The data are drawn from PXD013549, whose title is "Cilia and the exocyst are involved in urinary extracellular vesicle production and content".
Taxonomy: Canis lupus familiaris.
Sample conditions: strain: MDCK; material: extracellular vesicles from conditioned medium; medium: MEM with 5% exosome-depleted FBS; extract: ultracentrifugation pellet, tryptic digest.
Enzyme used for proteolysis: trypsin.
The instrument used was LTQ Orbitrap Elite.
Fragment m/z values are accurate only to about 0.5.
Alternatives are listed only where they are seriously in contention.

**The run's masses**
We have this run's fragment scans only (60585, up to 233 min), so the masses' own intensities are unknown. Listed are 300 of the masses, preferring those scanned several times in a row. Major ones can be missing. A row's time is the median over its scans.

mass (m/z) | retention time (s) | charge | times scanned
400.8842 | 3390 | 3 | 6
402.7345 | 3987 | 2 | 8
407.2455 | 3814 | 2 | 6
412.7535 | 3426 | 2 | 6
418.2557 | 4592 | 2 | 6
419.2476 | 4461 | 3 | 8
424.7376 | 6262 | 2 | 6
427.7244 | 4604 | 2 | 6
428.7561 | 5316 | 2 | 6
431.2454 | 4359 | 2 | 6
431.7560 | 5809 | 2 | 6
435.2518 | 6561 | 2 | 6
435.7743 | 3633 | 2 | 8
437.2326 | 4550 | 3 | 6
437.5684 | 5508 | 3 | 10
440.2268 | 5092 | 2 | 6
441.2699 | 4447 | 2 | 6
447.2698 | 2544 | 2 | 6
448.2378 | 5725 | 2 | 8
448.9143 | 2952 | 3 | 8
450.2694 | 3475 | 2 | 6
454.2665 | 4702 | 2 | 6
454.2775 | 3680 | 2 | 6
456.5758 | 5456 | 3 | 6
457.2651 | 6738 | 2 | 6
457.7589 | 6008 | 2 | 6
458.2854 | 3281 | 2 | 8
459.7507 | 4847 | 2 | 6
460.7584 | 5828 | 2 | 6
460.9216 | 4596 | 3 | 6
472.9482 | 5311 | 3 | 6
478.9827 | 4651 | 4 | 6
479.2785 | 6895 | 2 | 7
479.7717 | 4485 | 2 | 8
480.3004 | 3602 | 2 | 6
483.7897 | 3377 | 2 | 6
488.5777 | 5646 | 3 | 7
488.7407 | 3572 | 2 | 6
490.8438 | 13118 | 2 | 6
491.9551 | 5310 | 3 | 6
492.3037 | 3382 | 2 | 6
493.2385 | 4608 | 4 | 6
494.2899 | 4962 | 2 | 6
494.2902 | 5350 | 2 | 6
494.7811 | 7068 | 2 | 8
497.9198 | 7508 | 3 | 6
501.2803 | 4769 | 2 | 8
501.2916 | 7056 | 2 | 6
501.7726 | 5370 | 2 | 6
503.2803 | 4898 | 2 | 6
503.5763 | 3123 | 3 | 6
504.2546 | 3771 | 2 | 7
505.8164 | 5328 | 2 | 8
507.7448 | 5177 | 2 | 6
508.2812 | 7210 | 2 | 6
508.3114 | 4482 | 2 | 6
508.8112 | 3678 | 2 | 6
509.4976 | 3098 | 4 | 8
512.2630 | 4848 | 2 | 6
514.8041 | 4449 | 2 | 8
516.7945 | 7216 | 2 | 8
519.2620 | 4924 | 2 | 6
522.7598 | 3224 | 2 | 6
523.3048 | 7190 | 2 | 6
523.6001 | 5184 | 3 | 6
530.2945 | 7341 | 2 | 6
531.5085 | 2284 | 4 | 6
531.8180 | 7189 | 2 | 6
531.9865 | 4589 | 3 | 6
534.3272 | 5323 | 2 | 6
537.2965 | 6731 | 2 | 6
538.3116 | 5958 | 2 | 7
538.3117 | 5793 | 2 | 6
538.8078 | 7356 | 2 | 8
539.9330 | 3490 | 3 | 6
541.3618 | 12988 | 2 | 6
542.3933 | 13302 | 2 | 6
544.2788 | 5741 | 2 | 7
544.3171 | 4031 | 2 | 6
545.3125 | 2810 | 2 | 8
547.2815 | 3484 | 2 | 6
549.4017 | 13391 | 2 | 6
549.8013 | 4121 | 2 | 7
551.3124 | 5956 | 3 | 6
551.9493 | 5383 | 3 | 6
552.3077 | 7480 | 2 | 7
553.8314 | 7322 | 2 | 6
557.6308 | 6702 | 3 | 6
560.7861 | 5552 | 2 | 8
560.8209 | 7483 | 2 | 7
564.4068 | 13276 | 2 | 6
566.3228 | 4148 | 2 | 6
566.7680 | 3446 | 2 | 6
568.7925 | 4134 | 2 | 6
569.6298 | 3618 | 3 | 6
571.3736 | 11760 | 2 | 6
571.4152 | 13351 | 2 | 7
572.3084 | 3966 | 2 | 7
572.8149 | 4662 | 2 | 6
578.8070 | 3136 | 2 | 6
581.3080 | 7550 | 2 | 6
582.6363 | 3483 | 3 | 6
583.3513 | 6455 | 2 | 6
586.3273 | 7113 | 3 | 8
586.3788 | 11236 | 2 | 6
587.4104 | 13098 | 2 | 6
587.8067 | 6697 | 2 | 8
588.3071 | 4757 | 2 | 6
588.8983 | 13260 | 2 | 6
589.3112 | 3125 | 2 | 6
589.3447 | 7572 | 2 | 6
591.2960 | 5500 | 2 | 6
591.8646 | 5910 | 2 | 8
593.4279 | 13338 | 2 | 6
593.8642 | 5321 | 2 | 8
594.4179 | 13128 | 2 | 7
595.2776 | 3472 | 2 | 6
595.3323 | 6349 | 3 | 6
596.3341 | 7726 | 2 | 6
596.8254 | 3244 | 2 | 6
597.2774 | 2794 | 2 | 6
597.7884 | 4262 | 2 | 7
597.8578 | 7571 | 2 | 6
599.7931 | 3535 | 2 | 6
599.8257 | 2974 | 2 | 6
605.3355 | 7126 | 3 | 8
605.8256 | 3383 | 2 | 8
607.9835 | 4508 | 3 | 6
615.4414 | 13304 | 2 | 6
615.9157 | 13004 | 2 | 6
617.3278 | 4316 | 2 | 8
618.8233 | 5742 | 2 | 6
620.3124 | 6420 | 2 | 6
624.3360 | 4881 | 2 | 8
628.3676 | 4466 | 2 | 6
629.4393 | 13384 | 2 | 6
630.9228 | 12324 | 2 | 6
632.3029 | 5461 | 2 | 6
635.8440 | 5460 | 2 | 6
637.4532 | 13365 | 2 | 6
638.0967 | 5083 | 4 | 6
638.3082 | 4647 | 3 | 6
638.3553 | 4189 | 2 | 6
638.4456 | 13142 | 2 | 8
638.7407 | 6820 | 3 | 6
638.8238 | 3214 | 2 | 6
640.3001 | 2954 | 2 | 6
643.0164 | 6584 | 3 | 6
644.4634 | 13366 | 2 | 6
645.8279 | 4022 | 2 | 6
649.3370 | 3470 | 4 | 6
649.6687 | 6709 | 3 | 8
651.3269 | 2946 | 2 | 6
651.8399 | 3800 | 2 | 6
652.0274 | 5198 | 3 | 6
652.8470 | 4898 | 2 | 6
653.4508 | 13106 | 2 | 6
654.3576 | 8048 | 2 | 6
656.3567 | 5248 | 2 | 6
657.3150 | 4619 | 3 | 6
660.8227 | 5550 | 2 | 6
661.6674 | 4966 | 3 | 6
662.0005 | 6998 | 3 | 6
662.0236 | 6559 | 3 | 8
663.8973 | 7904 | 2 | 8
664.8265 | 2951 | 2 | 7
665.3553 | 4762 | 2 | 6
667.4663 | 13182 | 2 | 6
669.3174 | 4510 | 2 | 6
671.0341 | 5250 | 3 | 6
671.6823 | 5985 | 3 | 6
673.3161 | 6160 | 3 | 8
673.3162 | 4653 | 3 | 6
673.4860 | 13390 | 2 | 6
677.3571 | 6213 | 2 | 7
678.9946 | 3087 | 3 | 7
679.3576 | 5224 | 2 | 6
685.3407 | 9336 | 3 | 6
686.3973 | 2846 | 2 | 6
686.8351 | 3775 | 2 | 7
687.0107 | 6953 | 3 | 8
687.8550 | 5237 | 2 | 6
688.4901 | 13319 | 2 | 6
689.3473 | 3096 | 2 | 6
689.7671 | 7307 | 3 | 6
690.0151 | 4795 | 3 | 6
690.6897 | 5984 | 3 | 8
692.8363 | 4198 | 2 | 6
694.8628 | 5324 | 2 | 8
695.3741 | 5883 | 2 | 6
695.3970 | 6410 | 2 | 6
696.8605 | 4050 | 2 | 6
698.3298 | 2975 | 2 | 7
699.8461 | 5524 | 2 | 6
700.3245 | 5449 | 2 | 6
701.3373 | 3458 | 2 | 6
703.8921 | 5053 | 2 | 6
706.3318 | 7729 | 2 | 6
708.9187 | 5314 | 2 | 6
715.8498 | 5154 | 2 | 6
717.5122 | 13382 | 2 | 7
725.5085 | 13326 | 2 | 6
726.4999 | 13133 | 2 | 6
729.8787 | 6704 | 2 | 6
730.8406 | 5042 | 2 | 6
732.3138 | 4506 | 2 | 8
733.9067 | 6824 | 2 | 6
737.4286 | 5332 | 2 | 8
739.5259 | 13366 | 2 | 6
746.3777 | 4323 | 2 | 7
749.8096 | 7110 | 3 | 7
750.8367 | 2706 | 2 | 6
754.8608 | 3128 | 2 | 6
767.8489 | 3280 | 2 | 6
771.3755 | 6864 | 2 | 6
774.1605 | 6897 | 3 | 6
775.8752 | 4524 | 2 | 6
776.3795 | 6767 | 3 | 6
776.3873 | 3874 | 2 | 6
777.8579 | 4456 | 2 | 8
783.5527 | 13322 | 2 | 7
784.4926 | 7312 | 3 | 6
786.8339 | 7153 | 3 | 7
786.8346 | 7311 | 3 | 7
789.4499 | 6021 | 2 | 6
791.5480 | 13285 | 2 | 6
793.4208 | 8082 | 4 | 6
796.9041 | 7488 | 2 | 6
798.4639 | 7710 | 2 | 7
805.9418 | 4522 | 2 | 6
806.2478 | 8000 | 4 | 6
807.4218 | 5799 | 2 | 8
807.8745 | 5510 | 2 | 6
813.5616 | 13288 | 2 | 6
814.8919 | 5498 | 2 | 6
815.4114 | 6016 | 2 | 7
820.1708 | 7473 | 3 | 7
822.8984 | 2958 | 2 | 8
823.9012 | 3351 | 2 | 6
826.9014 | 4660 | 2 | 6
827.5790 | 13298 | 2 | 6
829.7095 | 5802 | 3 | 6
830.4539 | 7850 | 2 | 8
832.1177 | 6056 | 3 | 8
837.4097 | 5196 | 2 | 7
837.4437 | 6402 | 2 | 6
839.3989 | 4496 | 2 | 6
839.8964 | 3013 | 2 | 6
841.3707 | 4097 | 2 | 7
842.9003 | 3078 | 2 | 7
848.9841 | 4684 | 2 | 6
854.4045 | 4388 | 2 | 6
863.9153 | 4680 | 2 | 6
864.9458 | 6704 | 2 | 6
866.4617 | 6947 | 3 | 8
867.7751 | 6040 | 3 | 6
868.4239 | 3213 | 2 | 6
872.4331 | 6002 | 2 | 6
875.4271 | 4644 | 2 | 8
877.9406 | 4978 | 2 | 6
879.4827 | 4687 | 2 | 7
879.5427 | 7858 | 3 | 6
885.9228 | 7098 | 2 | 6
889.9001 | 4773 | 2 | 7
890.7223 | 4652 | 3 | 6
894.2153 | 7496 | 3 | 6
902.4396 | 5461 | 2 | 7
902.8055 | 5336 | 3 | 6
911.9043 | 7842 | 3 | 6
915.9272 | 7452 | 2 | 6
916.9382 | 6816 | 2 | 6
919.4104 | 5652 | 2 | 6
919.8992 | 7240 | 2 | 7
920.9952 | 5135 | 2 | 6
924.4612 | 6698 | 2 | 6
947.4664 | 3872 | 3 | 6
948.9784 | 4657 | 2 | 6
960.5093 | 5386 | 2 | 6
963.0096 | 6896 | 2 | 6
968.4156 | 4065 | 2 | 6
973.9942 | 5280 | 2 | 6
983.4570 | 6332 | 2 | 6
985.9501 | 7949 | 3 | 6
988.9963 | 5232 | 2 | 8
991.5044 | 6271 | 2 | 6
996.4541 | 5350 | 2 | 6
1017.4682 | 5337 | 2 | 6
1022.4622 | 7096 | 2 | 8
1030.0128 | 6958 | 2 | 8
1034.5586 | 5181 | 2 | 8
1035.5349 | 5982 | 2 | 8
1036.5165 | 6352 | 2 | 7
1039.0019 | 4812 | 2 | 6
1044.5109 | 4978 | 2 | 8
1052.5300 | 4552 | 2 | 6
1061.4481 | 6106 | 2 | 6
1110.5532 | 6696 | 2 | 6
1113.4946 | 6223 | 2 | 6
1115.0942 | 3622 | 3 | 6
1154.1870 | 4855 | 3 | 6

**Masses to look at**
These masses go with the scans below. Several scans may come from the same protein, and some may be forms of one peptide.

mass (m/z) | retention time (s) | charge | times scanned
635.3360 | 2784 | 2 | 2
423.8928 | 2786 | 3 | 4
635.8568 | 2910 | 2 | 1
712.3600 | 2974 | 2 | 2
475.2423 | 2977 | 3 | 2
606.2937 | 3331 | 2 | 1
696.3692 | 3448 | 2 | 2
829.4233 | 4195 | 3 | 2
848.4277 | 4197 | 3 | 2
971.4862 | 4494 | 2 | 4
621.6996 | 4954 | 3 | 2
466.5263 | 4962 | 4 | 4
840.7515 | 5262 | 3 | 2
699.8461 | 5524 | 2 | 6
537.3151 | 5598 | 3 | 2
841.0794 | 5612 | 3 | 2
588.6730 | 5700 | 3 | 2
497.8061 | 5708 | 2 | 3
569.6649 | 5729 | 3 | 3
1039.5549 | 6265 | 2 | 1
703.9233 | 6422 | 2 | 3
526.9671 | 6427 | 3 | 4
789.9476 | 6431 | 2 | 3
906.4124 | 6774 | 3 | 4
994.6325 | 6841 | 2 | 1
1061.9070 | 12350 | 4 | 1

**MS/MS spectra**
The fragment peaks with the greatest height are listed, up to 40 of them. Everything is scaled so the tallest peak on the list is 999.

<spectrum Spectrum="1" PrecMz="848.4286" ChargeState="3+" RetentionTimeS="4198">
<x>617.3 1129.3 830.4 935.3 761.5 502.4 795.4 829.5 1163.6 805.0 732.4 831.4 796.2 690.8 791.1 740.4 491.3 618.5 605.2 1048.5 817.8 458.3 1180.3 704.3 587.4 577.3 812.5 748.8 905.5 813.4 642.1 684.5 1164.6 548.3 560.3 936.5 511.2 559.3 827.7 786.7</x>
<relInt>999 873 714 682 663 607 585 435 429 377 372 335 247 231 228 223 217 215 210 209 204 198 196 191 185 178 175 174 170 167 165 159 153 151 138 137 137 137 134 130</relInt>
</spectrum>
Fragment ions:
mz,ion
491.3,y(4)
704.3,y(7) +GGV
761.5,y(8) +G
935.3,y(10) +SS
1048.5,y(11) +I
1163.6,y(12) +D
1129.3,y(22) 2+
740.4,b(6)
690.8,b(12) 2+
748.8,b(13) 2+ +D
805.0,b(14) 2+ +I
830.4,y(9)-H2O
831.4,y(9)-H2O M+1
936.5,y(10) M+1
1164.6,y(12) M+1
Rank 1: [Carbamidomethyl]-KTPVKEPNSENVDISSGGGVTGWK
Est. probability: 0.30
Competing matches: K[Carbamidomethyl]TPVKEPNSENVDISSGGGVTGWK, 0.05
Same sequence; the site is what is uncertain.
From: Ras-related protein Rab-10 (RAB10, P24409), if the peptide is right

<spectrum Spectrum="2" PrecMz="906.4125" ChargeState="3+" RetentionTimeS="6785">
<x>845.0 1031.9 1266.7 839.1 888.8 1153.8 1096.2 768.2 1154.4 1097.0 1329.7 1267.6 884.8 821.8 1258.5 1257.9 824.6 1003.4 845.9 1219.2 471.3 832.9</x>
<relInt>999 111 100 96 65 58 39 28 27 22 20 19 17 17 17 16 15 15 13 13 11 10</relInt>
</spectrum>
Fragment ions:
mz,ion
768.2,y(12) 2+
888.8,y(14) 2+ +QL
1031.9,y(17) 2+ +GTQ
1096.2,y(18) 2+ +E
1153.8,y(19) 2+ +D
1266.7,y(21) 2+ +PE
845.0,y(21) 3+
839.1,y(21)-H2O 3+ or y(21)-NH3 3+
Rank 1: ANPEDEGTQQLWC[Carbamidomethyl]EVTLGDENRR
Est. probability: 0.90
Competing matches: none in contention
From: Intercellular adhesion molecule 1 (ICAM1, P33729)

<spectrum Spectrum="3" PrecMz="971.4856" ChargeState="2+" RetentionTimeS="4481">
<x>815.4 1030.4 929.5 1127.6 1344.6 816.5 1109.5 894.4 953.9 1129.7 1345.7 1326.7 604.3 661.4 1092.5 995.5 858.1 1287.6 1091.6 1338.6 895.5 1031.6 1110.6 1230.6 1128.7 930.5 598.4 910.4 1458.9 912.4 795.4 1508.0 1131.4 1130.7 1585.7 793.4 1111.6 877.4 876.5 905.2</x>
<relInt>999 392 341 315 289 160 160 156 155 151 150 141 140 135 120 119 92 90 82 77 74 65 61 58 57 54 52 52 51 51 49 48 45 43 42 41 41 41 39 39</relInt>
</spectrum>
Fragment ions:
mz,ion
604.3,y(6)
661.4,y(7) +G
815.4,y(9) +PG
929.5,y(10) +N
1030.4,y(11) +T
1129.7,y(12) +V
1230.6,y(13) +T
1287.6,y(14) +G
1344.6,y(15) +G
1585.7,y(17) +QL
793.4,y(17) 2+
858.1,y(18) 2+ +E
598.4,b(5)
1127.6,b(11)
1338.6,b(14) +PGG
1326.7,y(15)-H2O
795.4,b(8)-H2O
894.4,b(9)-H2O
995.5,b(10)-H2O
1109.5,b(11)-H2O
816.5,y(9) M+1
930.5,y(10) M+1
1031.6,y(11) M+1
1128.7,b(11) M+1
1130.7,y(12) M+1
1345.7,y(15) M+1
Rank 1: NLEQLGGTVTNPGGPGTSSR
Est. probability: 0.99
Competing matches: none in contention
From: Syntaxin-binding protein 2 (STXBP2, Q28288)

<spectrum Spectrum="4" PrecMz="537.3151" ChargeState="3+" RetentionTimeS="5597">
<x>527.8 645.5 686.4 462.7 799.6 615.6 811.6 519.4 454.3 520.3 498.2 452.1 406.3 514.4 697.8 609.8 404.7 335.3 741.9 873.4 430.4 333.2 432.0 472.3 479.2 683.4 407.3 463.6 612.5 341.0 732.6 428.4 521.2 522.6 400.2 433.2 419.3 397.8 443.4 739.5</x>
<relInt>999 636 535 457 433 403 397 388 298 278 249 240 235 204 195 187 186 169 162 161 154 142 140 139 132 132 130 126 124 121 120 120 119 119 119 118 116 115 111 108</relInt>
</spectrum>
Fragment ions:
mz,ion
430.4,y(4)
615.6,y(6) +NA
686.4,y(7) +A
799.6,y(8) +L
400.2,y(8) 2+
612.5,b(6)
683.4,b(7) +A
811.6,b(8) +Q
406.3,b(8) 2+
462.7,b(9) 2+ +L
732.6,b(15) 2+ or y(15)-H2O 2+
Rank 1: KGPEVTAQLANAVLAK
Est. probability: 0.90
Competing matches: none in contention
From: Syntaxin-binding protein 2 (STXBP2, Q28288)

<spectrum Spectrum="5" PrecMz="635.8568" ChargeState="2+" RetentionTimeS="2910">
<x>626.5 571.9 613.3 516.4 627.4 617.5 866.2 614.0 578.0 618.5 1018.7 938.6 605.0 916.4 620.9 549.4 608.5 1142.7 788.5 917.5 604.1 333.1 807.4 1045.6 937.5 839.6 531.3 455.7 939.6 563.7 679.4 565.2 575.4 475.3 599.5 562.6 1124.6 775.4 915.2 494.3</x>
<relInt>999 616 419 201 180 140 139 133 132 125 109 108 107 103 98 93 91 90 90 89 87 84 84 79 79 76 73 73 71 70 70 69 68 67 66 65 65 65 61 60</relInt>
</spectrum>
Fragment ions:
mz,ion
333.1,y(3) +GEK
531.3,y(5) +VV
788.5,y(7) +KE
1045.6,y(10) +SGL
1142.7,y(11) +P
571.9,y(11) 2+
839.6,b(8)
938.6,b(9) +V
1124.6,b(11) +GE
626.5,prec-H2O 2+
939.6,b(9) M+1
Rank 1: [Carbamidomethyl]-APSGLKEVVGEK
Est. probability: 0.85
Competing matches: none in contention
From: Syntaxin-binding protein 2 (STXBP2, Q28288)

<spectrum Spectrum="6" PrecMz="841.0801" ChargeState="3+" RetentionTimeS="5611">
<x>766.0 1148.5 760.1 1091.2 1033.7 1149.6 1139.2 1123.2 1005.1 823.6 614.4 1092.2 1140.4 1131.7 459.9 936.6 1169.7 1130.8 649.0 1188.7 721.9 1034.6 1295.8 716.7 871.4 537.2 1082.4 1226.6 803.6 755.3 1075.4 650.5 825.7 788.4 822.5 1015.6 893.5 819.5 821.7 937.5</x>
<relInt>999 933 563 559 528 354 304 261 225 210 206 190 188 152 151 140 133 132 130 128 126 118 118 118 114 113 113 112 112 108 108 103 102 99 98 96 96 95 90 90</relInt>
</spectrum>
Fragment ions:
mz,ion
459.9,y(8) 2+
1148.5,y(10) +DD
1295.8,y(11) +F
819.5,y(14) 2+ +NVE
936.6,y(16) 2+ +SF
1005.1,y(17) 2+ +H
1091.2,y(19) 2+ +N[Deamidated]G
766.0,y(20) 3+ +N
803.6,y(21) 3+ +I
650.5,b(6)
1226.6,b(11)
1131.7,b(20) 2+
1015.6,y(9)-H2O
1139.2,y(20)-H2O 2+
721.9,b(19) 3+ or y(19)-H2O 3+
1033.7,y(9) or y(18) 2+
1082.4,b(19) 2+ or y(19)-H2O 2+
1149.6,y(10) M+1
Rank 1: IINN[Deamidated]GHSFNVEFDDSQDKTVLK
Est. probability: 0.80
Competing matches: IINNGHSFN[Deamidated]VEFDDSQDKTVLK, 0.05
Same sequence; the site is what is uncertain.
From: Carbonic anhydrase (CA2, A0A8C0MM32)

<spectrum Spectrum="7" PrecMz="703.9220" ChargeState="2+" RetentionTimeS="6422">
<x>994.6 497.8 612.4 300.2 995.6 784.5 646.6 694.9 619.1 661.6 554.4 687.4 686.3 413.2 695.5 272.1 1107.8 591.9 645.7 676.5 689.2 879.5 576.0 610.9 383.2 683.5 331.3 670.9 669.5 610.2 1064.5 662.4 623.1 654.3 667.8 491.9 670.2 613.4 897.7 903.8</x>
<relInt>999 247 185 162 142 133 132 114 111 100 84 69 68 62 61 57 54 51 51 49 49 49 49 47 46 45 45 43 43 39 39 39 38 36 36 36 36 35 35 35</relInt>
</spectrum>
Fragment ions:
mz,ion
612.4,y(5)
784.5,y(7) +GD
994.6,y(9) +PI
497.8,y(9) 2+
1107.8,y(10) +L
554.4,y(10) 2+
610.9,y(11) 2+ +L
646.6,y(12) 2+ +A
300.2,b(3) +DAL
413.2,b(4) +L
1064.5,b(10)
879.5,y(8)-H2O
272.1,a(3)
694.9,prec-H2O 2+
613.4,y(5) M+1
995.6,y(9) M+1
Rank 1: DALLPIGDLRPVK
Est. probability: 0.99
Competing matches: none in contention
From: Intercellular adhesion molecule 1 (ICAM1, P33729)

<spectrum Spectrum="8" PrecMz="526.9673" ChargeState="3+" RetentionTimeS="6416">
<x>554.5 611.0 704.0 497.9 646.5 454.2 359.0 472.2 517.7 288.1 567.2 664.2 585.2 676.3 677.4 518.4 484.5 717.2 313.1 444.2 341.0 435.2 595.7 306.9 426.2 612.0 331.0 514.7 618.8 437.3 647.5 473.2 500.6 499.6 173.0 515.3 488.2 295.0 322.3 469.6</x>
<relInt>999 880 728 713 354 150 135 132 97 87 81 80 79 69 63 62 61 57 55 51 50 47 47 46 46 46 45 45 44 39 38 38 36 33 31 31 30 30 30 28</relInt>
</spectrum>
Against scan 7, this peptide measures about 172.05 Da heavier. Recurring here: that scan's y(9) 2+, y(10) 2+, y(11) 2+ and y(12) 2+. Shifted by that mass: that scan's b(3) to 472.2 (b(5) here), b(4) to 585.2 (b(6) here).
Fragment ions:
mz,ion
497.9,y(9) 2+
554.5,y(10) 2+ +L
611.0,y(11) 2+ +L
646.5,y(12) 2+ +A
704.0,y(13) 2+ +D
173.0,b(2) +GD
288.1,b(3) +D
359.0,b(4) +A
472.2,b(5) +L
585.2,b(6) +L
618.8,b(12) 2+
341.0,b(4)-H2O
454.2,b(5)-H2O
567.2,b(6)-H2O
664.2,b(7)-H2O
473.2,b(5) M+1
Rank 1: GDDALLPIGDLRPVK
Est. probability: 0.99
Competing matches: none in contention
From: Intercellular adhesion molecule 1 (ICAM1, P33729)

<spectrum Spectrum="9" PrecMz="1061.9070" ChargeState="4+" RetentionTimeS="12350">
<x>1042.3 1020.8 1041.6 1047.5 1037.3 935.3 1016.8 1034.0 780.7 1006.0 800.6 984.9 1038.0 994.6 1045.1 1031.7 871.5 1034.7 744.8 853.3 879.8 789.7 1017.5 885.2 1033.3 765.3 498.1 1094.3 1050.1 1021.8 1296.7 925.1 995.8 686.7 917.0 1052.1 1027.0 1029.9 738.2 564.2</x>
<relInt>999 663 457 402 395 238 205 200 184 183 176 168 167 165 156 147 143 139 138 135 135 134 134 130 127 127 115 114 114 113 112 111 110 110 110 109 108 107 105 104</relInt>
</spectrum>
Fragment ions: none made
Rank 1: unknown

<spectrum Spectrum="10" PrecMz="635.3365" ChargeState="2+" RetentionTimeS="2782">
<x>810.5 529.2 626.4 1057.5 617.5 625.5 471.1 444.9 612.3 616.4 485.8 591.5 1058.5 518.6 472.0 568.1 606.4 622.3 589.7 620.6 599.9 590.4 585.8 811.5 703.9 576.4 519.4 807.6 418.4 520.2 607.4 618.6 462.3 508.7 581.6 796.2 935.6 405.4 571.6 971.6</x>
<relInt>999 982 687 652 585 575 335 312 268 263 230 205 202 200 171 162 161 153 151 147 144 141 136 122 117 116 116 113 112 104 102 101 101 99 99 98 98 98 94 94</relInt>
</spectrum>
Fragment ions:
mz,ion
576.4,y(6)
810.5,y(8) +PH
485.8,y(9) 2+ +C[Carbamidomethyl]
1057.5,y(10) +S
585.8,y(11) 2+ +I
807.6,b(7)
935.6,b(9) +GA
529.2,y(10) 2+ or a(5)
626.4,prec-H2O 2+
811.5,y(8) M+1
1058.5,y(10) M+1
Rank 1: VISC[Carbamidomethyl]PHLGASTK
Est. probability: 0.99
Competing matches: none in contention
From: D-3-phosphoglycerate dehydrogenase (LOC119863969, A0A8I3MV74)

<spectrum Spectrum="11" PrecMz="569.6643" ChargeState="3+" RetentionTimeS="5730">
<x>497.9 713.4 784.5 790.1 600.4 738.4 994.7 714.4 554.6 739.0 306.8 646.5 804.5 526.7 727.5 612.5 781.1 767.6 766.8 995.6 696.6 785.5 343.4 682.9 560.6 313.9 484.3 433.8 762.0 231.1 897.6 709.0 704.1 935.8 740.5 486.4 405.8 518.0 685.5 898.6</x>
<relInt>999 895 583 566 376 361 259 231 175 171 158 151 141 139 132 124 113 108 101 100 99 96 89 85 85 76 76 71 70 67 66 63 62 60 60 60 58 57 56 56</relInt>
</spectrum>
Relative to scan 8, this peptide measures about 128.09 Da heavier. Shared peaks include that scan's y(9) 2+, y(10) 2+, y(12) 2+ and y(13) 2+. Shifted by that mass, divided by the ion's charge: that scan's b(5) to 600.4 (b(6) here), b(6) to 713.4 (b(7) here), b(12) 2+ to 682.9 (b(13) 2+ here).
Fragment ions:
mz,ion
343.4,y(3) +PVK
612.5,y(5) +LR
306.8,y(5) 2+
727.5,y(6) +D
784.5,y(7) +G
897.6,y(8) +I
994.7,y(9) +P
497.9,y(9) 2+
554.6,y(10) 2+ +L
646.5,y(12) 2+ +AL
704.1,y(13) 2+ +D
790.1,y(15) 2+ +GD
600.4,b(6)
713.4,b(7) +L
405.8,b(8) 2+ +P
682.9,b(13) 2+
685.5,a(7)
781.1,b(15) 2+ or y(15)-H2O 2+
714.4,b(7) M+1
785.5,y(7) M+1
995.6,y(9) M+1
Rank 1: KGDDALLPIGDLRPVK
Est. probability: 0.99
Competing matches: none in contention
From: Intercellular adhesion molecule 1 (ICAM1, P33729)

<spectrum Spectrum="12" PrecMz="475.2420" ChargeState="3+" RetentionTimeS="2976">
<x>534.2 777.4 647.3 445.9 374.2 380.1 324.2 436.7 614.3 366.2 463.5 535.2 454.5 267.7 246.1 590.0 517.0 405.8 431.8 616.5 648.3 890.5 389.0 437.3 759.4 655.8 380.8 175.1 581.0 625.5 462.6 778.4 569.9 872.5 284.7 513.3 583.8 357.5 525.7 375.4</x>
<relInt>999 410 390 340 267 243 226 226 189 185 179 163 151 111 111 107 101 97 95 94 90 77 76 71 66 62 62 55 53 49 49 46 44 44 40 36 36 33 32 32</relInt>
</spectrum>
Fragment ions:
mz,ion
175.1,y(1) +R
246.1,y(2) +A
374.2,y(3) +Q
534.2,y(4) +C[Carbamidomethyl]
267.7,y(4) 2+
647.3,y(5) +L
324.2,y(5) 2+
405.8,y(6) 2+ +Y
569.9,y(10) 2+
513.3,b(5)
614.3,b(6) +T
777.4,b(7) +Y
890.5,b(8) +L
445.9,b(8) 2+
525.7,b(9) 2+ +C[Carbamidomethyl]
590.0,b(10) 2+ +Q
759.4,b(7)-H2O
872.5,b(8)-H2O
436.7,b(8)-H2O 2+
616.5,b(11)-H2O 2+
375.4,y(3) M+1
535.2,y(4) M+1
648.3,y(5) M+1
778.4,b(7) M+1
Rank 1: REVAGTYLC[Carbamidomethyl]QAR
Est. probability: 0.99
Competing matches: none in contention
From: Intercellular adhesion molecule 1 (ICAM1, P33729)

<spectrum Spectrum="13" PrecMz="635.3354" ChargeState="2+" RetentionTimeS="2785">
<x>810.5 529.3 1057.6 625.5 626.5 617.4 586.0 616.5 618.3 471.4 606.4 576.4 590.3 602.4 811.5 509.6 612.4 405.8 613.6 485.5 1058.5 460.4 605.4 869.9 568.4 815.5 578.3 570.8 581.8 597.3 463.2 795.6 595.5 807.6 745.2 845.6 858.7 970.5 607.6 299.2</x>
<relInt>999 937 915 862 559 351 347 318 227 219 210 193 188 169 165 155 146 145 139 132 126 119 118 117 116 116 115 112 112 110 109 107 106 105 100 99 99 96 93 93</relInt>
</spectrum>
Same precursor as scan 10 and at about the same time. Shared peaks include that scan's b(7), y(6), y(8), y(10) and y(11) 2+.
Fragment ions:
mz,ion
463.2,y(5)
576.4,y(6) +L
810.5,y(8) +PH
405.8,y(8) 2+
970.5,y(9) +C[Carbamidomethyl]
1057.6,y(10) +S
586.0,y(11) 2+ +I
460.4,b(4)
807.6,b(7) +PHL
529.3,y(10) 2+ or a(5)
811.5,y(8) M+1
1058.5,y(10) M+1
Rank 1: VISC[Carbamidomethyl]PHLGASTK
Est. probability: 0.99
Competing matches: none in contention
From: D-3-phosphoglycerate dehydrogenase (LOC119863969, A0A8I3MV74)

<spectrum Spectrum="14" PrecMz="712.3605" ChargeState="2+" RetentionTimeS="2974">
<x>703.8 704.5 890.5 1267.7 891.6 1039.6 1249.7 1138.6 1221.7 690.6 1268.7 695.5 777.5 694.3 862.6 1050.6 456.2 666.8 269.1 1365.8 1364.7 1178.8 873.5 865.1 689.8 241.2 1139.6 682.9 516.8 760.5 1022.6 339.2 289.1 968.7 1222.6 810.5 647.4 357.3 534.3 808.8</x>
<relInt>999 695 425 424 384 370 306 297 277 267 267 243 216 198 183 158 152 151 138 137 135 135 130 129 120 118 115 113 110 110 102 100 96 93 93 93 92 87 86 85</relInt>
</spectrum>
Same neutral mass as scan 12, in a different charge state and at about the same time. The peaks in common include scan 12's b(7), b(8), y(4) and y(5).
Fragment ions:
mz,ion
534.3,y(4)
647.4,y(5) +L
810.5,y(6) +Y
968.7,y(8) +GT
1039.6,y(9) +A
1138.6,y(10) +V
1267.7,y(11) +E
456.2,b(4)
777.5,b(7) +GTY
890.5,b(8) +L
1050.6,b(9) +C[Carbamidomethyl]
1178.8,b(10) +Q
1249.7,b(11) +A
269.1,b(2)-NH3
760.5,b(7)-NH3
873.5,b(8)-NH3
862.6,a(8)
1221.7,a(11)
357.3,a(3) or y(3)-NH3
1022.6,y(9)-NH3 or a(9)
703.8,prec-H2O 2+
1139.6,y(10) M+1
1268.7,y(11) M+1
Rank 1: REVAGTYLC[Carbamidomethyl]QAR
Est. probability: 0.99
Competing matches: none in contention
From: Intercellular adhesion molecule 1 (ICAM1, P33729)

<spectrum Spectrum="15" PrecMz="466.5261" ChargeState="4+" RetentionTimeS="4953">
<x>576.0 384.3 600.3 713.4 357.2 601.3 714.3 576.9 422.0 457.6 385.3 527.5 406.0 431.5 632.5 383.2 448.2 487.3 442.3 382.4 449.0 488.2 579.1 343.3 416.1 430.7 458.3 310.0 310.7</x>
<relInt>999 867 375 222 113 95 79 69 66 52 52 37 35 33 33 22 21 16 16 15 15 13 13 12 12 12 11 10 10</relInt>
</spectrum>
Relative to scan 11, the neutral mass is about 156.10 Da heavier. Shared peaks include that scan's b(6), b(7) and b(8) 2+. Shifted by that mass, divided by the ion's charge: that scan's y(9) 2+ to 576.0 (y(10) 2+ here), y(10) 2+ to 632.5 (y(11) 2+ here).
Fragment ions:
mz,ion
527.5,y(9) 2+
576.0,y(10) 2+ +P
632.5,y(11) 2+ +L
600.3,b(6)
713.4,b(7) +L
357.2,b(7) 2+
406.0,b(8) 2+ +P
384.3,y(10) 3+ or y(3)-H2O
601.3,b(6) M+1
714.3,b(7) M+1
Rank 1: KGDDALLPIGDLRPVKR
Est. probability: 0.99
Competing matches: none in contention
From: Intercellular adhesion molecule 1 (ICAM1, P33729)

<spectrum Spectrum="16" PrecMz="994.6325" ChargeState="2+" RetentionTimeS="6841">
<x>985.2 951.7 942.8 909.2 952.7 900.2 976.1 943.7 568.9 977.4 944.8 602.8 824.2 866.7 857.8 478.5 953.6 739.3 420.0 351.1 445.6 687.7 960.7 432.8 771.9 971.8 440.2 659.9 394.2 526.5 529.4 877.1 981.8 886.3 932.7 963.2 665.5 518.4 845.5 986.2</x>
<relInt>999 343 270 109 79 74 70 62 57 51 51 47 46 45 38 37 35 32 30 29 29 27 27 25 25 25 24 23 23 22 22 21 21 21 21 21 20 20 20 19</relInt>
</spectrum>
Fragment ions: none made
Rank 1: no confident match

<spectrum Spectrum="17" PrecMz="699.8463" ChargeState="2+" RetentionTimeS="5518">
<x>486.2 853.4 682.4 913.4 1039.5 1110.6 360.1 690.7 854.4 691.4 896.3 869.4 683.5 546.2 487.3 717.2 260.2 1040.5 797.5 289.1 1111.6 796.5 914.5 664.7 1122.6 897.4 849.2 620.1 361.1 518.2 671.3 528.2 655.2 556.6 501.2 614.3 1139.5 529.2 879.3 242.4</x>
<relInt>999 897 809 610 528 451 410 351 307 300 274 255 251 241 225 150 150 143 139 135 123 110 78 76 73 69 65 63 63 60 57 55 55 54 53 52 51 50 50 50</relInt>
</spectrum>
Fragment ions:
mz,ion
260.2,y(2) +LK
486.2,y(4) +PE
682.4,y(6) +PV
796.5,y(7) +N
853.4,y(8) +G
1039.5,y(9) +W
1110.6,y(10) +A
289.1,b(2) +C[Carbamidomethyl]Q
360.1,b(3) +A
546.2,b(4) +W
717.2,b(6) +GN
913.4,b(8) +PV
1139.5,b(10) +PE
528.2,b(4)-H2O
896.3,b(8)-NH3
1122.6,b(10)-NH3
518.2,a(4)
690.7,prec-H2O 2+
361.1,b(3) M+1
487.3,y(4) M+1
683.5,y(6) M+1
854.4,y(8) M+1
897.4,b(8)-NH3 M+1
914.5,b(8) M+1
1040.5,y(9) M+1
1111.6,y(10) M+1
Rank 1: C[Carbamidomethyl]QAWGNPVPELK
Est. probability: 0.99
Competing matches: none in contention
From: Intercellular adhesion molecule 1 (ICAM1, P33729)

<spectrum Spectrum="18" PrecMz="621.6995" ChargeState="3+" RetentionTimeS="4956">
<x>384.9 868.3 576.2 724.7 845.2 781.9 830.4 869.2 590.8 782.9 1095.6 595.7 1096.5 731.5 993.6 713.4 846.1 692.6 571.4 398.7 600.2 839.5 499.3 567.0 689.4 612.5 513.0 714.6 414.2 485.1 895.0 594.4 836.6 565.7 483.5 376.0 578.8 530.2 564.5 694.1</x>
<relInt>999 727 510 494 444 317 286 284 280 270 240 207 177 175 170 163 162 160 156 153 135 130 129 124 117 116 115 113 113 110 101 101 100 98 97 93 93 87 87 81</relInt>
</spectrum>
Same neutral mass as scan 15, in a different charge state and at about the same time. The peaks in common include that scan's b(6), b(7) and y(10) 2+.
Fragment ions:
mz,ion
499.3,y(4)
384.9,y(6) 2+ +LR
576.2,y(10) 2+
689.4,y(12) 2+ +LL
724.7,y(13) 2+ +A
483.5,y(13) 3+
781.9,y(14) 2+ +D
839.5,y(15) 2+ +D
868.3,y(16) 2+ +G
600.2,b(6)
713.4,b(7) +L
1095.6,b(11)
731.5,b(14) 2+ +LRP
845.2,b(16) 2+ +VK
1096.5,b(11) M+1
Rank 1: KGDDALLPIGDLRPVKR
Est. probability: 0.99
Competing matches: none in contention
From: Intercellular adhesion molecule 1 (ICAM1, P33729)

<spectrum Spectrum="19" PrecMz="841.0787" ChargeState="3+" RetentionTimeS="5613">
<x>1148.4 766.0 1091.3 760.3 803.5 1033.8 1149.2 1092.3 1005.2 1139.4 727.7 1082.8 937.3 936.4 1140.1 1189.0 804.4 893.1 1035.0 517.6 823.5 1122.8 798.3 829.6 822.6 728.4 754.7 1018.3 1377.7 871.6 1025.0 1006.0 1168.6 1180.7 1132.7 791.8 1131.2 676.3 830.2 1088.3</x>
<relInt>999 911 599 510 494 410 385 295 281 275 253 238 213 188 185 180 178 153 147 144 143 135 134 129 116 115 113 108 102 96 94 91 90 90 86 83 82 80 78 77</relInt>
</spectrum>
Fragment ions:
mz,ion
517.6,y(9) 2+
893.1,y(15) 2+
936.4,y(16) 2+ +S
1005.2,y(17) 2+ +H
1033.8,y(18) 2+ +G
1091.3,y(19) 2+ +N[Deamidated]
727.7,y(19) 3+
766.0,y(20) 3+ +N
803.5,y(21) 3+ +I
1148.4,y(20) 2+ or y(10)
Rank 1: IINN[Deamidated]GHSFNVEFDDSQDKTVLK
Est. probability: 0.55
Competing matches: IINNGHSFNVEFDDSQ[Deamidated]DKTVLK, 0.20
Same sequence; the site is what is uncertain.
From: Carbonic anhydrase (CA2, A0A8C0MM32), if the peptide is right

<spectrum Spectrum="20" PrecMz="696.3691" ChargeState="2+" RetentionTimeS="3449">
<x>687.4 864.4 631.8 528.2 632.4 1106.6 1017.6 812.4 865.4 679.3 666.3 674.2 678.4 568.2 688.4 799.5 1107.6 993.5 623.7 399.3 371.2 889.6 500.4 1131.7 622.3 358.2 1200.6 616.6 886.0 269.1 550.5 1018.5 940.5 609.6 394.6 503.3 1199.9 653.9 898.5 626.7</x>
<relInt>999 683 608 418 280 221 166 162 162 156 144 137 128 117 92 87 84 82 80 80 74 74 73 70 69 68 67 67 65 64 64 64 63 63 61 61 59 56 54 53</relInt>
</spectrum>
Fragment ions:
mz,ion
503.3,y(4)
666.3,y(5) +Y
864.4,y(7) +PT
993.5,y(8) +E
1106.6,y(9) +L
631.8,y(10) 2+ +R
399.3,b(3) +ERL
528.2,b(4) +E
889.6,b(7) +PTY
1017.6,b(8) +Q
358.2,y(3)-NH3
269.1,b(2)-NH3
1200.6,b(10)-NH3
371.2,a(3)
687.4,prec-H2O 2+
865.4,y(7) M+1
1018.5,b(8) M+1
1107.6,y(9) M+1
Rank 1: ERLEPTYQLSR
Est. probability: 0.99
Competing matches: none in contention
From: Syntaxin-binding protein 2 (STXBP2, Q28288)

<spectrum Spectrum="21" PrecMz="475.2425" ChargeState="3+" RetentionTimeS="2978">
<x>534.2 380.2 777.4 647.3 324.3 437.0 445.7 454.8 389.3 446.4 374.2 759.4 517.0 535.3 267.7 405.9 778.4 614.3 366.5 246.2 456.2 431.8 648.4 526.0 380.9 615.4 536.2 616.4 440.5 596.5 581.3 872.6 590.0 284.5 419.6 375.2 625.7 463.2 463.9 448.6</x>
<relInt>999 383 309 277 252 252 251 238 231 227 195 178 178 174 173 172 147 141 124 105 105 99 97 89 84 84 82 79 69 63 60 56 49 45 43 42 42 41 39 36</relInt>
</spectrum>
Same neutral mass as scan 14, at another charge and at about the same time. Recurring here: scan 14's b(7), y(4) and y(5).
Fragment ions:
mz,ion
246.2,y(2) +AR
374.2,y(3) +Q
534.2,y(4) +C[Carbamidomethyl]
267.7,y(4) 2+
647.3,y(5) +L
324.3,y(5) 2+
405.9,y(6) 2+ +Y
614.3,b(6)
777.4,b(7) +Y
389.3,b(7) 2+
445.7,b(8) 2+ +L
526.0,b(9) 2+ +C[Carbamidomethyl]
590.0,b(10) 2+ +Q
759.4,b(7)-H2O
380.2,b(7)-H2O 2+
437.0,b(8)-H2O 2+
517.0,b(9)-H2O 2+
456.2,b(4) or y(7) 2+
375.2,y(3) M+1
535.3,y(4) M+1
648.4,y(5) M+1
778.4,b(7) M+1
Rank 1: REVAGTYLC[Carbamidomethyl]QAR
Est. probability: 0.99
Competing matches: none in contention
From: Intercellular adhesion molecule 1 (ICAM1, P33729)

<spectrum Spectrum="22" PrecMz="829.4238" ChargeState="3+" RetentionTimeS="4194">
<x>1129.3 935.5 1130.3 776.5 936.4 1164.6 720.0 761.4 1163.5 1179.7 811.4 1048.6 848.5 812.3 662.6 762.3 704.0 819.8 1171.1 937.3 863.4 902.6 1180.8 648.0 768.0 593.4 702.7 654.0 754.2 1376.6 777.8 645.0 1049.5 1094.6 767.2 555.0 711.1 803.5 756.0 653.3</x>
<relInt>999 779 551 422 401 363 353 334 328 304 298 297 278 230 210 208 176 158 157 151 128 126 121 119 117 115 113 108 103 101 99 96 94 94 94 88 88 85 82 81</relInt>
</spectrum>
Fragment ions:
mz,ion
761.4,y(8)
848.5,y(9) +S
935.5,y(10) +S
1048.6,y(11) +I
1163.5,y(12) +D
1376.6,y(14) +NV
902.6,y(18) 2+
1129.3,y(22) 2+
1179.7,y(23) 2+ +T
662.6,b(12) 2+
720.0,b(13) 2+ +D
776.5,b(14) 2+ +I
819.8,b(15) 2+ +S
863.4,b(16) 2+ +S
811.4,b(15)-NH3 2+ or b(15)-H2O 2+
762.3,y(8) M+1
936.4,y(10) M+1
1049.5,y(11) M+1
Rank 1: KTPVKEPNSENVDISSGGGVTGWK
Est. probability: 0.90
Competing matches: none in contention
From: Ras-related protein Rab-10 (RAB10, P24409)

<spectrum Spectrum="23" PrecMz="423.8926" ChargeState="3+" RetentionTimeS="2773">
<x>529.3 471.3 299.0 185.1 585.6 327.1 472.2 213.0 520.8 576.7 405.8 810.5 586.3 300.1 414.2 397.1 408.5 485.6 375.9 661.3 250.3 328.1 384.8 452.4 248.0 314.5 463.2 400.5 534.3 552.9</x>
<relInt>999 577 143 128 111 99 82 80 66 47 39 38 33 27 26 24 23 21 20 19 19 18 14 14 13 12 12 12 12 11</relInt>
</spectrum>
Same neutral mass as scan 13, at another charge and at about the same time. The peaks in common include that scan's y(8), y(8) 2+ and y(11) 2+.
Fragment ions:
mz,ion
810.5,y(8)
405.8,y(8) 2+
485.6,y(9) 2+ +C[Carbamidomethyl]
529.3,y(10) 2+ +S
585.6,y(11) 2+ +I
213.0,b(2) +VI
576.7,y(11)-H2O 2+
185.1,a(2)
Rank 1: VISC[Carbamidomethyl]PHLGASTK
Est. probability: 0.99
Competing matches: none in contention
From: D-3-phosphoglycerate dehydrogenase (LOC119863969, A0A8I3MV74)

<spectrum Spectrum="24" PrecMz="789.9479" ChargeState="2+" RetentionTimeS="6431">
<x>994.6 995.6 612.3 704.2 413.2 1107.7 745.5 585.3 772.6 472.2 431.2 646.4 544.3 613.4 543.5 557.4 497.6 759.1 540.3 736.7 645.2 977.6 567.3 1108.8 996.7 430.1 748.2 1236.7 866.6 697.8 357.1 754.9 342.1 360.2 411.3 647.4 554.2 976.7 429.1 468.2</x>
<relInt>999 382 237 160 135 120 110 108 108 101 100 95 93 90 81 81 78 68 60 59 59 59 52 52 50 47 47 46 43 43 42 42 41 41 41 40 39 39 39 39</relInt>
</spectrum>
The same neutral mass as scan 8, at another charge and at about the same time. Recurring here: that scan's b(5), b(6), y(12) 2+ and y(13) 2+.
Fragment ions:
mz,ion
612.3,y(5)
994.6,y(9)
1107.7,y(10) +L
646.4,y(12) 2+ +AL
704.2,y(13) 2+ +D
472.2,b(5)
585.3,b(6) +L
1236.7,b(12)
976.7,y(9)-H2O
977.6,y(9)-NH3
567.3,b(6)-H2O
613.4,y(5) M+1
995.6,y(9) M+1
1108.8,y(10) M+1
Rank 1: GDDALLPIGDLRPVK
Est. probability: 0.90
Competing matches: none in contention
From: Intercellular adhesion molecule 1 (ICAM1, P33729)

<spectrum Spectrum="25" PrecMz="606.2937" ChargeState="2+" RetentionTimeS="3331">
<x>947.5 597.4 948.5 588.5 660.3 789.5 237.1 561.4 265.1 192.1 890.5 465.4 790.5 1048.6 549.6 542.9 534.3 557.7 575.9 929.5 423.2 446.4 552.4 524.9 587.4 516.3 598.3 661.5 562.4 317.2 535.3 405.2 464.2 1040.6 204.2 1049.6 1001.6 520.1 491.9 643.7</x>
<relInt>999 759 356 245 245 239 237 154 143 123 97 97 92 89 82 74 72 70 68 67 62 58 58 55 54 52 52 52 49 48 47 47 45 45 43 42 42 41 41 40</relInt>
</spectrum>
Fragment ions:
mz,ion
204.2,y(2) +GK
317.2,y(3) +L
446.4,y(4) +E
561.4,y(5) +D
660.3,y(6) +V
789.5,y(7) +E
890.5,y(8) +T
947.5,y(9) +G
1048.6,y(10) +T
524.9,y(10) 2+
265.1,b(2) +YT
423.2,b(4) +GT
552.4,b(5) +E
929.5,y(9)-H2O
465.4,y(9)-H2O 2+
405.2,b(4)-H2O
534.3,b(5)-H2O
237.1,a(2)
597.4,prec-H2O 2+
562.4,y(5) M+1
661.5,y(6) M+1
790.5,y(7) M+1
948.5,y(9) M+1
1049.6,y(10) M+1
Rank 1: YTGTEVDELGK
Est. probability: 0.99
Competing matches: none in contention
From: Phosphatidylethanolamine-binding protein 1 (PEBP1, Q3YIX4)

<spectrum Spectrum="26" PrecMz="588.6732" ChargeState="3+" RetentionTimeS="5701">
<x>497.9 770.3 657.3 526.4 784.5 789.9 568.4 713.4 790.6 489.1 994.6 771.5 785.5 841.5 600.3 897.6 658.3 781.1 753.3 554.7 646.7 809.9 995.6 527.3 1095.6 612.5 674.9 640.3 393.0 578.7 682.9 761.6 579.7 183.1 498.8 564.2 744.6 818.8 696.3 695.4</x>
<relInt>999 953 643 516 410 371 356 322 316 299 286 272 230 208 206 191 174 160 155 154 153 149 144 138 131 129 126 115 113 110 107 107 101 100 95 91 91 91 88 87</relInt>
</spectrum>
Fragment ions: none made
Rank 1: no reliable match

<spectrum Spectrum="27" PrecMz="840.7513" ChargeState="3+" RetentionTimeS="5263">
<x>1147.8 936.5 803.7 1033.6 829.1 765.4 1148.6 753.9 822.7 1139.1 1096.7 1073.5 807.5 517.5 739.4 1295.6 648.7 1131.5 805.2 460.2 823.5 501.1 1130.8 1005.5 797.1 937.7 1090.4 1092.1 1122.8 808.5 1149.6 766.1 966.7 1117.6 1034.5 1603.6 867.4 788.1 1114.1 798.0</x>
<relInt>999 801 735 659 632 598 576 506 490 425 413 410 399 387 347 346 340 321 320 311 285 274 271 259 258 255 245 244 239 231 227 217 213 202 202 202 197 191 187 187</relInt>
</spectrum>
Fragment ions:
mz,ion
460.2,y(4)
1033.6,y(9)
517.5,y(9) 2+
1295.6,y(11) +FD
648.7,y(11) 2+
936.5,y(16) 2+
1090.4,y(19) 2+ +NGH
1147.8,y(20) 2+ +N
765.4,y(20) 3+
1096.7,b(10)
1130.8,b(20) 2+ or y(10)-H2O
1034.5,y(9) M+1
Rank 1: IINNGHSFNVEFDDSQDKTVLK
Est. probability: 0.90
Competing matches: none in contention
From: Carbonic anhydrase (CA2, A0A8C0MM32)

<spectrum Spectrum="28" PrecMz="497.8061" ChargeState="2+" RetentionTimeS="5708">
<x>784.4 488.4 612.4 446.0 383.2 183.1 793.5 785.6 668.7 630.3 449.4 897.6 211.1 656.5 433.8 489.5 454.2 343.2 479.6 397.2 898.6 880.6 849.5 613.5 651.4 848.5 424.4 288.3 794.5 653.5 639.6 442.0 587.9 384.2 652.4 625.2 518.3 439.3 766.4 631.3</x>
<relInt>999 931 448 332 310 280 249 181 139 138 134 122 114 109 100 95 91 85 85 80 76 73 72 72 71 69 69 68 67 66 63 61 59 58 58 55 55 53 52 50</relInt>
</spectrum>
Relative to scan 11, the neutral mass is about 712.37 Da lighter. The peaks in common include scan 11's y(3), y(5), y(7) and y(8).
Fragment ions:
mz,ion
343.2,y(3) +PVK
612.4,y(5) +LR
784.4,y(7) +GD
897.6,y(8) +I
449.4,y(8) 2+
211.1,b(2) +PI
383.2,b(4) +GD
848.5,b(8)
766.4,y(7)-H2O
880.6,y(8)-NH3
183.1,a(2)
488.4,prec-H2O 2+
384.2,b(4) M+1
613.5,y(5) M+1
785.6,y(7) M+1
898.6,y(8) M+1
Rank 1: PIGDLRPVK
Est. probability: 0.99
Competing matches: none in contention
From: Intercellular adhesion molecule 1 (ICAM1, P33729)

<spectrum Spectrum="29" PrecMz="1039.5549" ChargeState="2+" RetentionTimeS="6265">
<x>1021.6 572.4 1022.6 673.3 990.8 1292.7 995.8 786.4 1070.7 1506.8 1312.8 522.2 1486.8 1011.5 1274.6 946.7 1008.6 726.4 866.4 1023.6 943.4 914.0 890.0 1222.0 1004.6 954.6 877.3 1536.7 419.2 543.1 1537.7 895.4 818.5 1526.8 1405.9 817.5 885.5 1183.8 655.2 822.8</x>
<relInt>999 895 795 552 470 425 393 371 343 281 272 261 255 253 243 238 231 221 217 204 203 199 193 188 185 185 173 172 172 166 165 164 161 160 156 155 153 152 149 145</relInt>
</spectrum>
Compared with scan 25, the neutral mass is about 866.52 Da heavier. Moved by the same mass: that scan's y(2) to 1070.7 (y(10) here), y(3) to 1183.8 (y(11) here), y(4) to 1312.8 (y(12) here), y(6) to 1526.8 (y(14) here).
Fragment ions:
mz,ion
572.4,y(5)
673.3,y(6) +T
786.4,y(7) +L
885.5,y(8) +V
1070.7,y(10) +GK
1183.8,y(11) +L
1312.8,y(12) +E
1526.8,y(14) +VD
895.4,b(8)
1008.6,b(9) +L
1292.7,b(12) +GKV
1405.9,b(13) +L
1506.8,b(14) +T
877.3,b(8)-H2O
1274.6,b(12)-H2O
Rank 1: YTGTEVDELGKVLTPTQVK
Est. probability: 0.90
Competing matches: none in contention
From: Phosphatidylethanolamine-binding protein 1 (PEBP1, Q3YIX4)

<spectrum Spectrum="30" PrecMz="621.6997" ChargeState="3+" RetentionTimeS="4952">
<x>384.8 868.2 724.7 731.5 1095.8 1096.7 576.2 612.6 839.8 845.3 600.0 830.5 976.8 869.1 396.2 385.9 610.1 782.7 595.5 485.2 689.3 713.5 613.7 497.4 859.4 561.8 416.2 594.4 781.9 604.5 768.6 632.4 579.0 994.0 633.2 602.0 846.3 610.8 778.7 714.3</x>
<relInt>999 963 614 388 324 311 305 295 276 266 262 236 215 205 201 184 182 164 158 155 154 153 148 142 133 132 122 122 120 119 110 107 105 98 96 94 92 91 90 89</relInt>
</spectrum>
Same precursor as scan 18 and at about the same time. Recurring here: scan 18's b(11), b(14) 2+, b(16) 2+, y(10) 2+, y(12) 2+, y(13) 2+, y(15) 2+ and y(16) 2+.
Fragment ions:
mz,ion
768.6,y(6)
576.2,y(10) 2+
632.4,y(11) 2+ +L
689.3,y(12) 2+ +L
724.7,y(13) 2+ +A
839.8,y(15) 2+ +DD
868.2,y(16) 2+ +G
416.2,b(4)
713.5,b(7) +ALL
1095.8,b(11)
731.5,b(14) 2+ +LRP
845.3,b(16) 2+ +VK
714.3,b(7) M+1
Rank 1: KGDDALLPIGDLRPVKR
Est. probability: 0.99
Competing matches: none in contention
From: Intercellular adhesion molecule 1 (ICAM1, P33729)

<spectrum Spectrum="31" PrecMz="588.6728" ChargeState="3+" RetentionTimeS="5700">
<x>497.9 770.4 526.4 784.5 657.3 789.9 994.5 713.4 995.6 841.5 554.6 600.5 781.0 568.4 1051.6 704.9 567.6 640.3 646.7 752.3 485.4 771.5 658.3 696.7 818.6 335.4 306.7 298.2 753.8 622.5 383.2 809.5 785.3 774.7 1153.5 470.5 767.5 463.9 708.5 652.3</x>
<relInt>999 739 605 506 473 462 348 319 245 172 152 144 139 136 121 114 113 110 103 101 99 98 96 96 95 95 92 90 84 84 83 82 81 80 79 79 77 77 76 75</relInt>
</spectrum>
Fragment ions:
mz,ion
306.7,y(5) 2+
784.5,y(7) +GD
994.5,y(9) +PI
497.9,y(9) 2+
554.6,y(10) 2+ +L
646.7,y(12) 2+ +AL
789.9,y(15) 2+ +GDD
657.3,b(6)
770.4,b(7) +L
809.5,b(15) 2+
767.5,y(7)-NH3
781.0,y(15)-H2O 2+
640.3,b(6)-NH3
752.3,b(7)-H2O or y(14)-H2O 2+
658.3,b(6) M+1
771.5,b(7) M+1
785.3,y(7) M+1
995.6,y(9) M+1
Rank 1: [Carbamidomethyl]-KGDDALLPIGDLRPVK
Est. probability: 0.25
Competing matches: K[Carbamidomethyl]GDDALLPIGDLRPVK, 0.20; KGD[Carbamidomethyl]DALLPIGDLRPVK, 0.15; KGDD[Carbamidomethyl]ALLPIGDLRPVK, 0.15
Same sequence; the site is what is uncertain.
From: Intercellular adhesion molecule 1 (ICAM1, P33729), if the peptide is right

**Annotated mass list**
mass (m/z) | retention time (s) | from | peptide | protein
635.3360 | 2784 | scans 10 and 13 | VISC[Carbamidomethyl]PHLGASTK | D-3-phosphoglycerate dehydrogenase (A0A8I3MV74)
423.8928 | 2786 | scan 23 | VISC[Carbamidomethyl]PHLGASTK | D-3-phosphoglycerate dehydrogenase (A0A8I3MV74)
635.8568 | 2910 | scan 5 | [Carbamidomethyl]-APSGLKEVVGEK | STXBP2
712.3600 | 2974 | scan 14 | REVAGTYLC[Carbamidomethyl]QAR | ICAM1
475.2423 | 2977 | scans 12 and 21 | REVAGTYLC[Carbamidomethyl]QAR | ICAM1
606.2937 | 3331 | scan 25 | YTGTEVDELGK | PEBP1
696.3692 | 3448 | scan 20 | ERLEPTYQLSR | STXBP2
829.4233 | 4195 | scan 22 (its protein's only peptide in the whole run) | KTPVKEPNSENVDISSGGGVTGWK | RAB10 (rests on one peptide)
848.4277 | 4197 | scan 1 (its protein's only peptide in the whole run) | [Carbamidomethyl]-KTPVKEPNSENVDISSGGGVTGWK (only a guess) | RAB10, if the peptide is right (rests on one peptide)
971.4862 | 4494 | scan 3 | NLEQLGGTVTNPGGPGTSSR | STXBP2
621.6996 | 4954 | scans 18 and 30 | KGDDALLPIGDLRPVKR | ICAM1
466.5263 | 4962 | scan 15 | KGDDALLPIGDLRPVKR | ICAM1
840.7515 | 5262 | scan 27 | IINNGHSFNVEFDDSQDKTVLK | CA2
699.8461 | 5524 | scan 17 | C[Carbamidomethyl]QAWGNPVPELK | ICAM1
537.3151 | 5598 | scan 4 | KGPEVTAQLANAVLAK | STXBP2
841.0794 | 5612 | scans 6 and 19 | IINN[Deamidated]GHSFNVEFDDSQDKTVLK (site uncertain) | CA2
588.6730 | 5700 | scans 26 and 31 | [Carbamidomethyl]-KGDDALLPIGDLRPVK (only a guess) | ICAM1, if the peptide is right
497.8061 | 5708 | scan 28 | PIGDLRPVK | ICAM1
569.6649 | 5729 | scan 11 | KGDDALLPIGDLRPVK | ICAM1
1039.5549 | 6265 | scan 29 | YTGTEVDELGKVLTPTQVK | PEBP1
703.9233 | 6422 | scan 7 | DALLPIGDLRPVK | ICAM1
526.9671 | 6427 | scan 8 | GDDALLPIGDLRPVK | ICAM1
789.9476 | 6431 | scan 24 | GDDALLPIGDLRPVK | ICAM1
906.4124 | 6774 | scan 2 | ANPEDEGTQQLWC[Carbamidomethyl]EVTLGDENRR | ICAM1
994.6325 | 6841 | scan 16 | unassigned | -
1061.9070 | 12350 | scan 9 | unassigned | -

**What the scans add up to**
- Scans 2, 7, 8, 11, 12, 14, 15, 17, 18, 21, 24, 28 and 30: 8 peptides of Intercellular adhesion molecule 1 (ICAM1, P33729). These scans cover residues 273-295, 414-425 and 429-456 of its 528 residues. Scan 31 may belong here too.
- Scans 3, 4, 5 and 20: 4 peptides of Syntaxin-binding protein 2 (STXBP2, Q28288). These scans cover residues 2-13, 193-208, 440-459 and 464-474 of its 593 residues.
- Scans 25 and 29: 2 peptides of Phosphatidylethanolamine-binding protein 1 (PEBP1, Q3YIX4). These scans cover residues 29-47 of its 187 residues.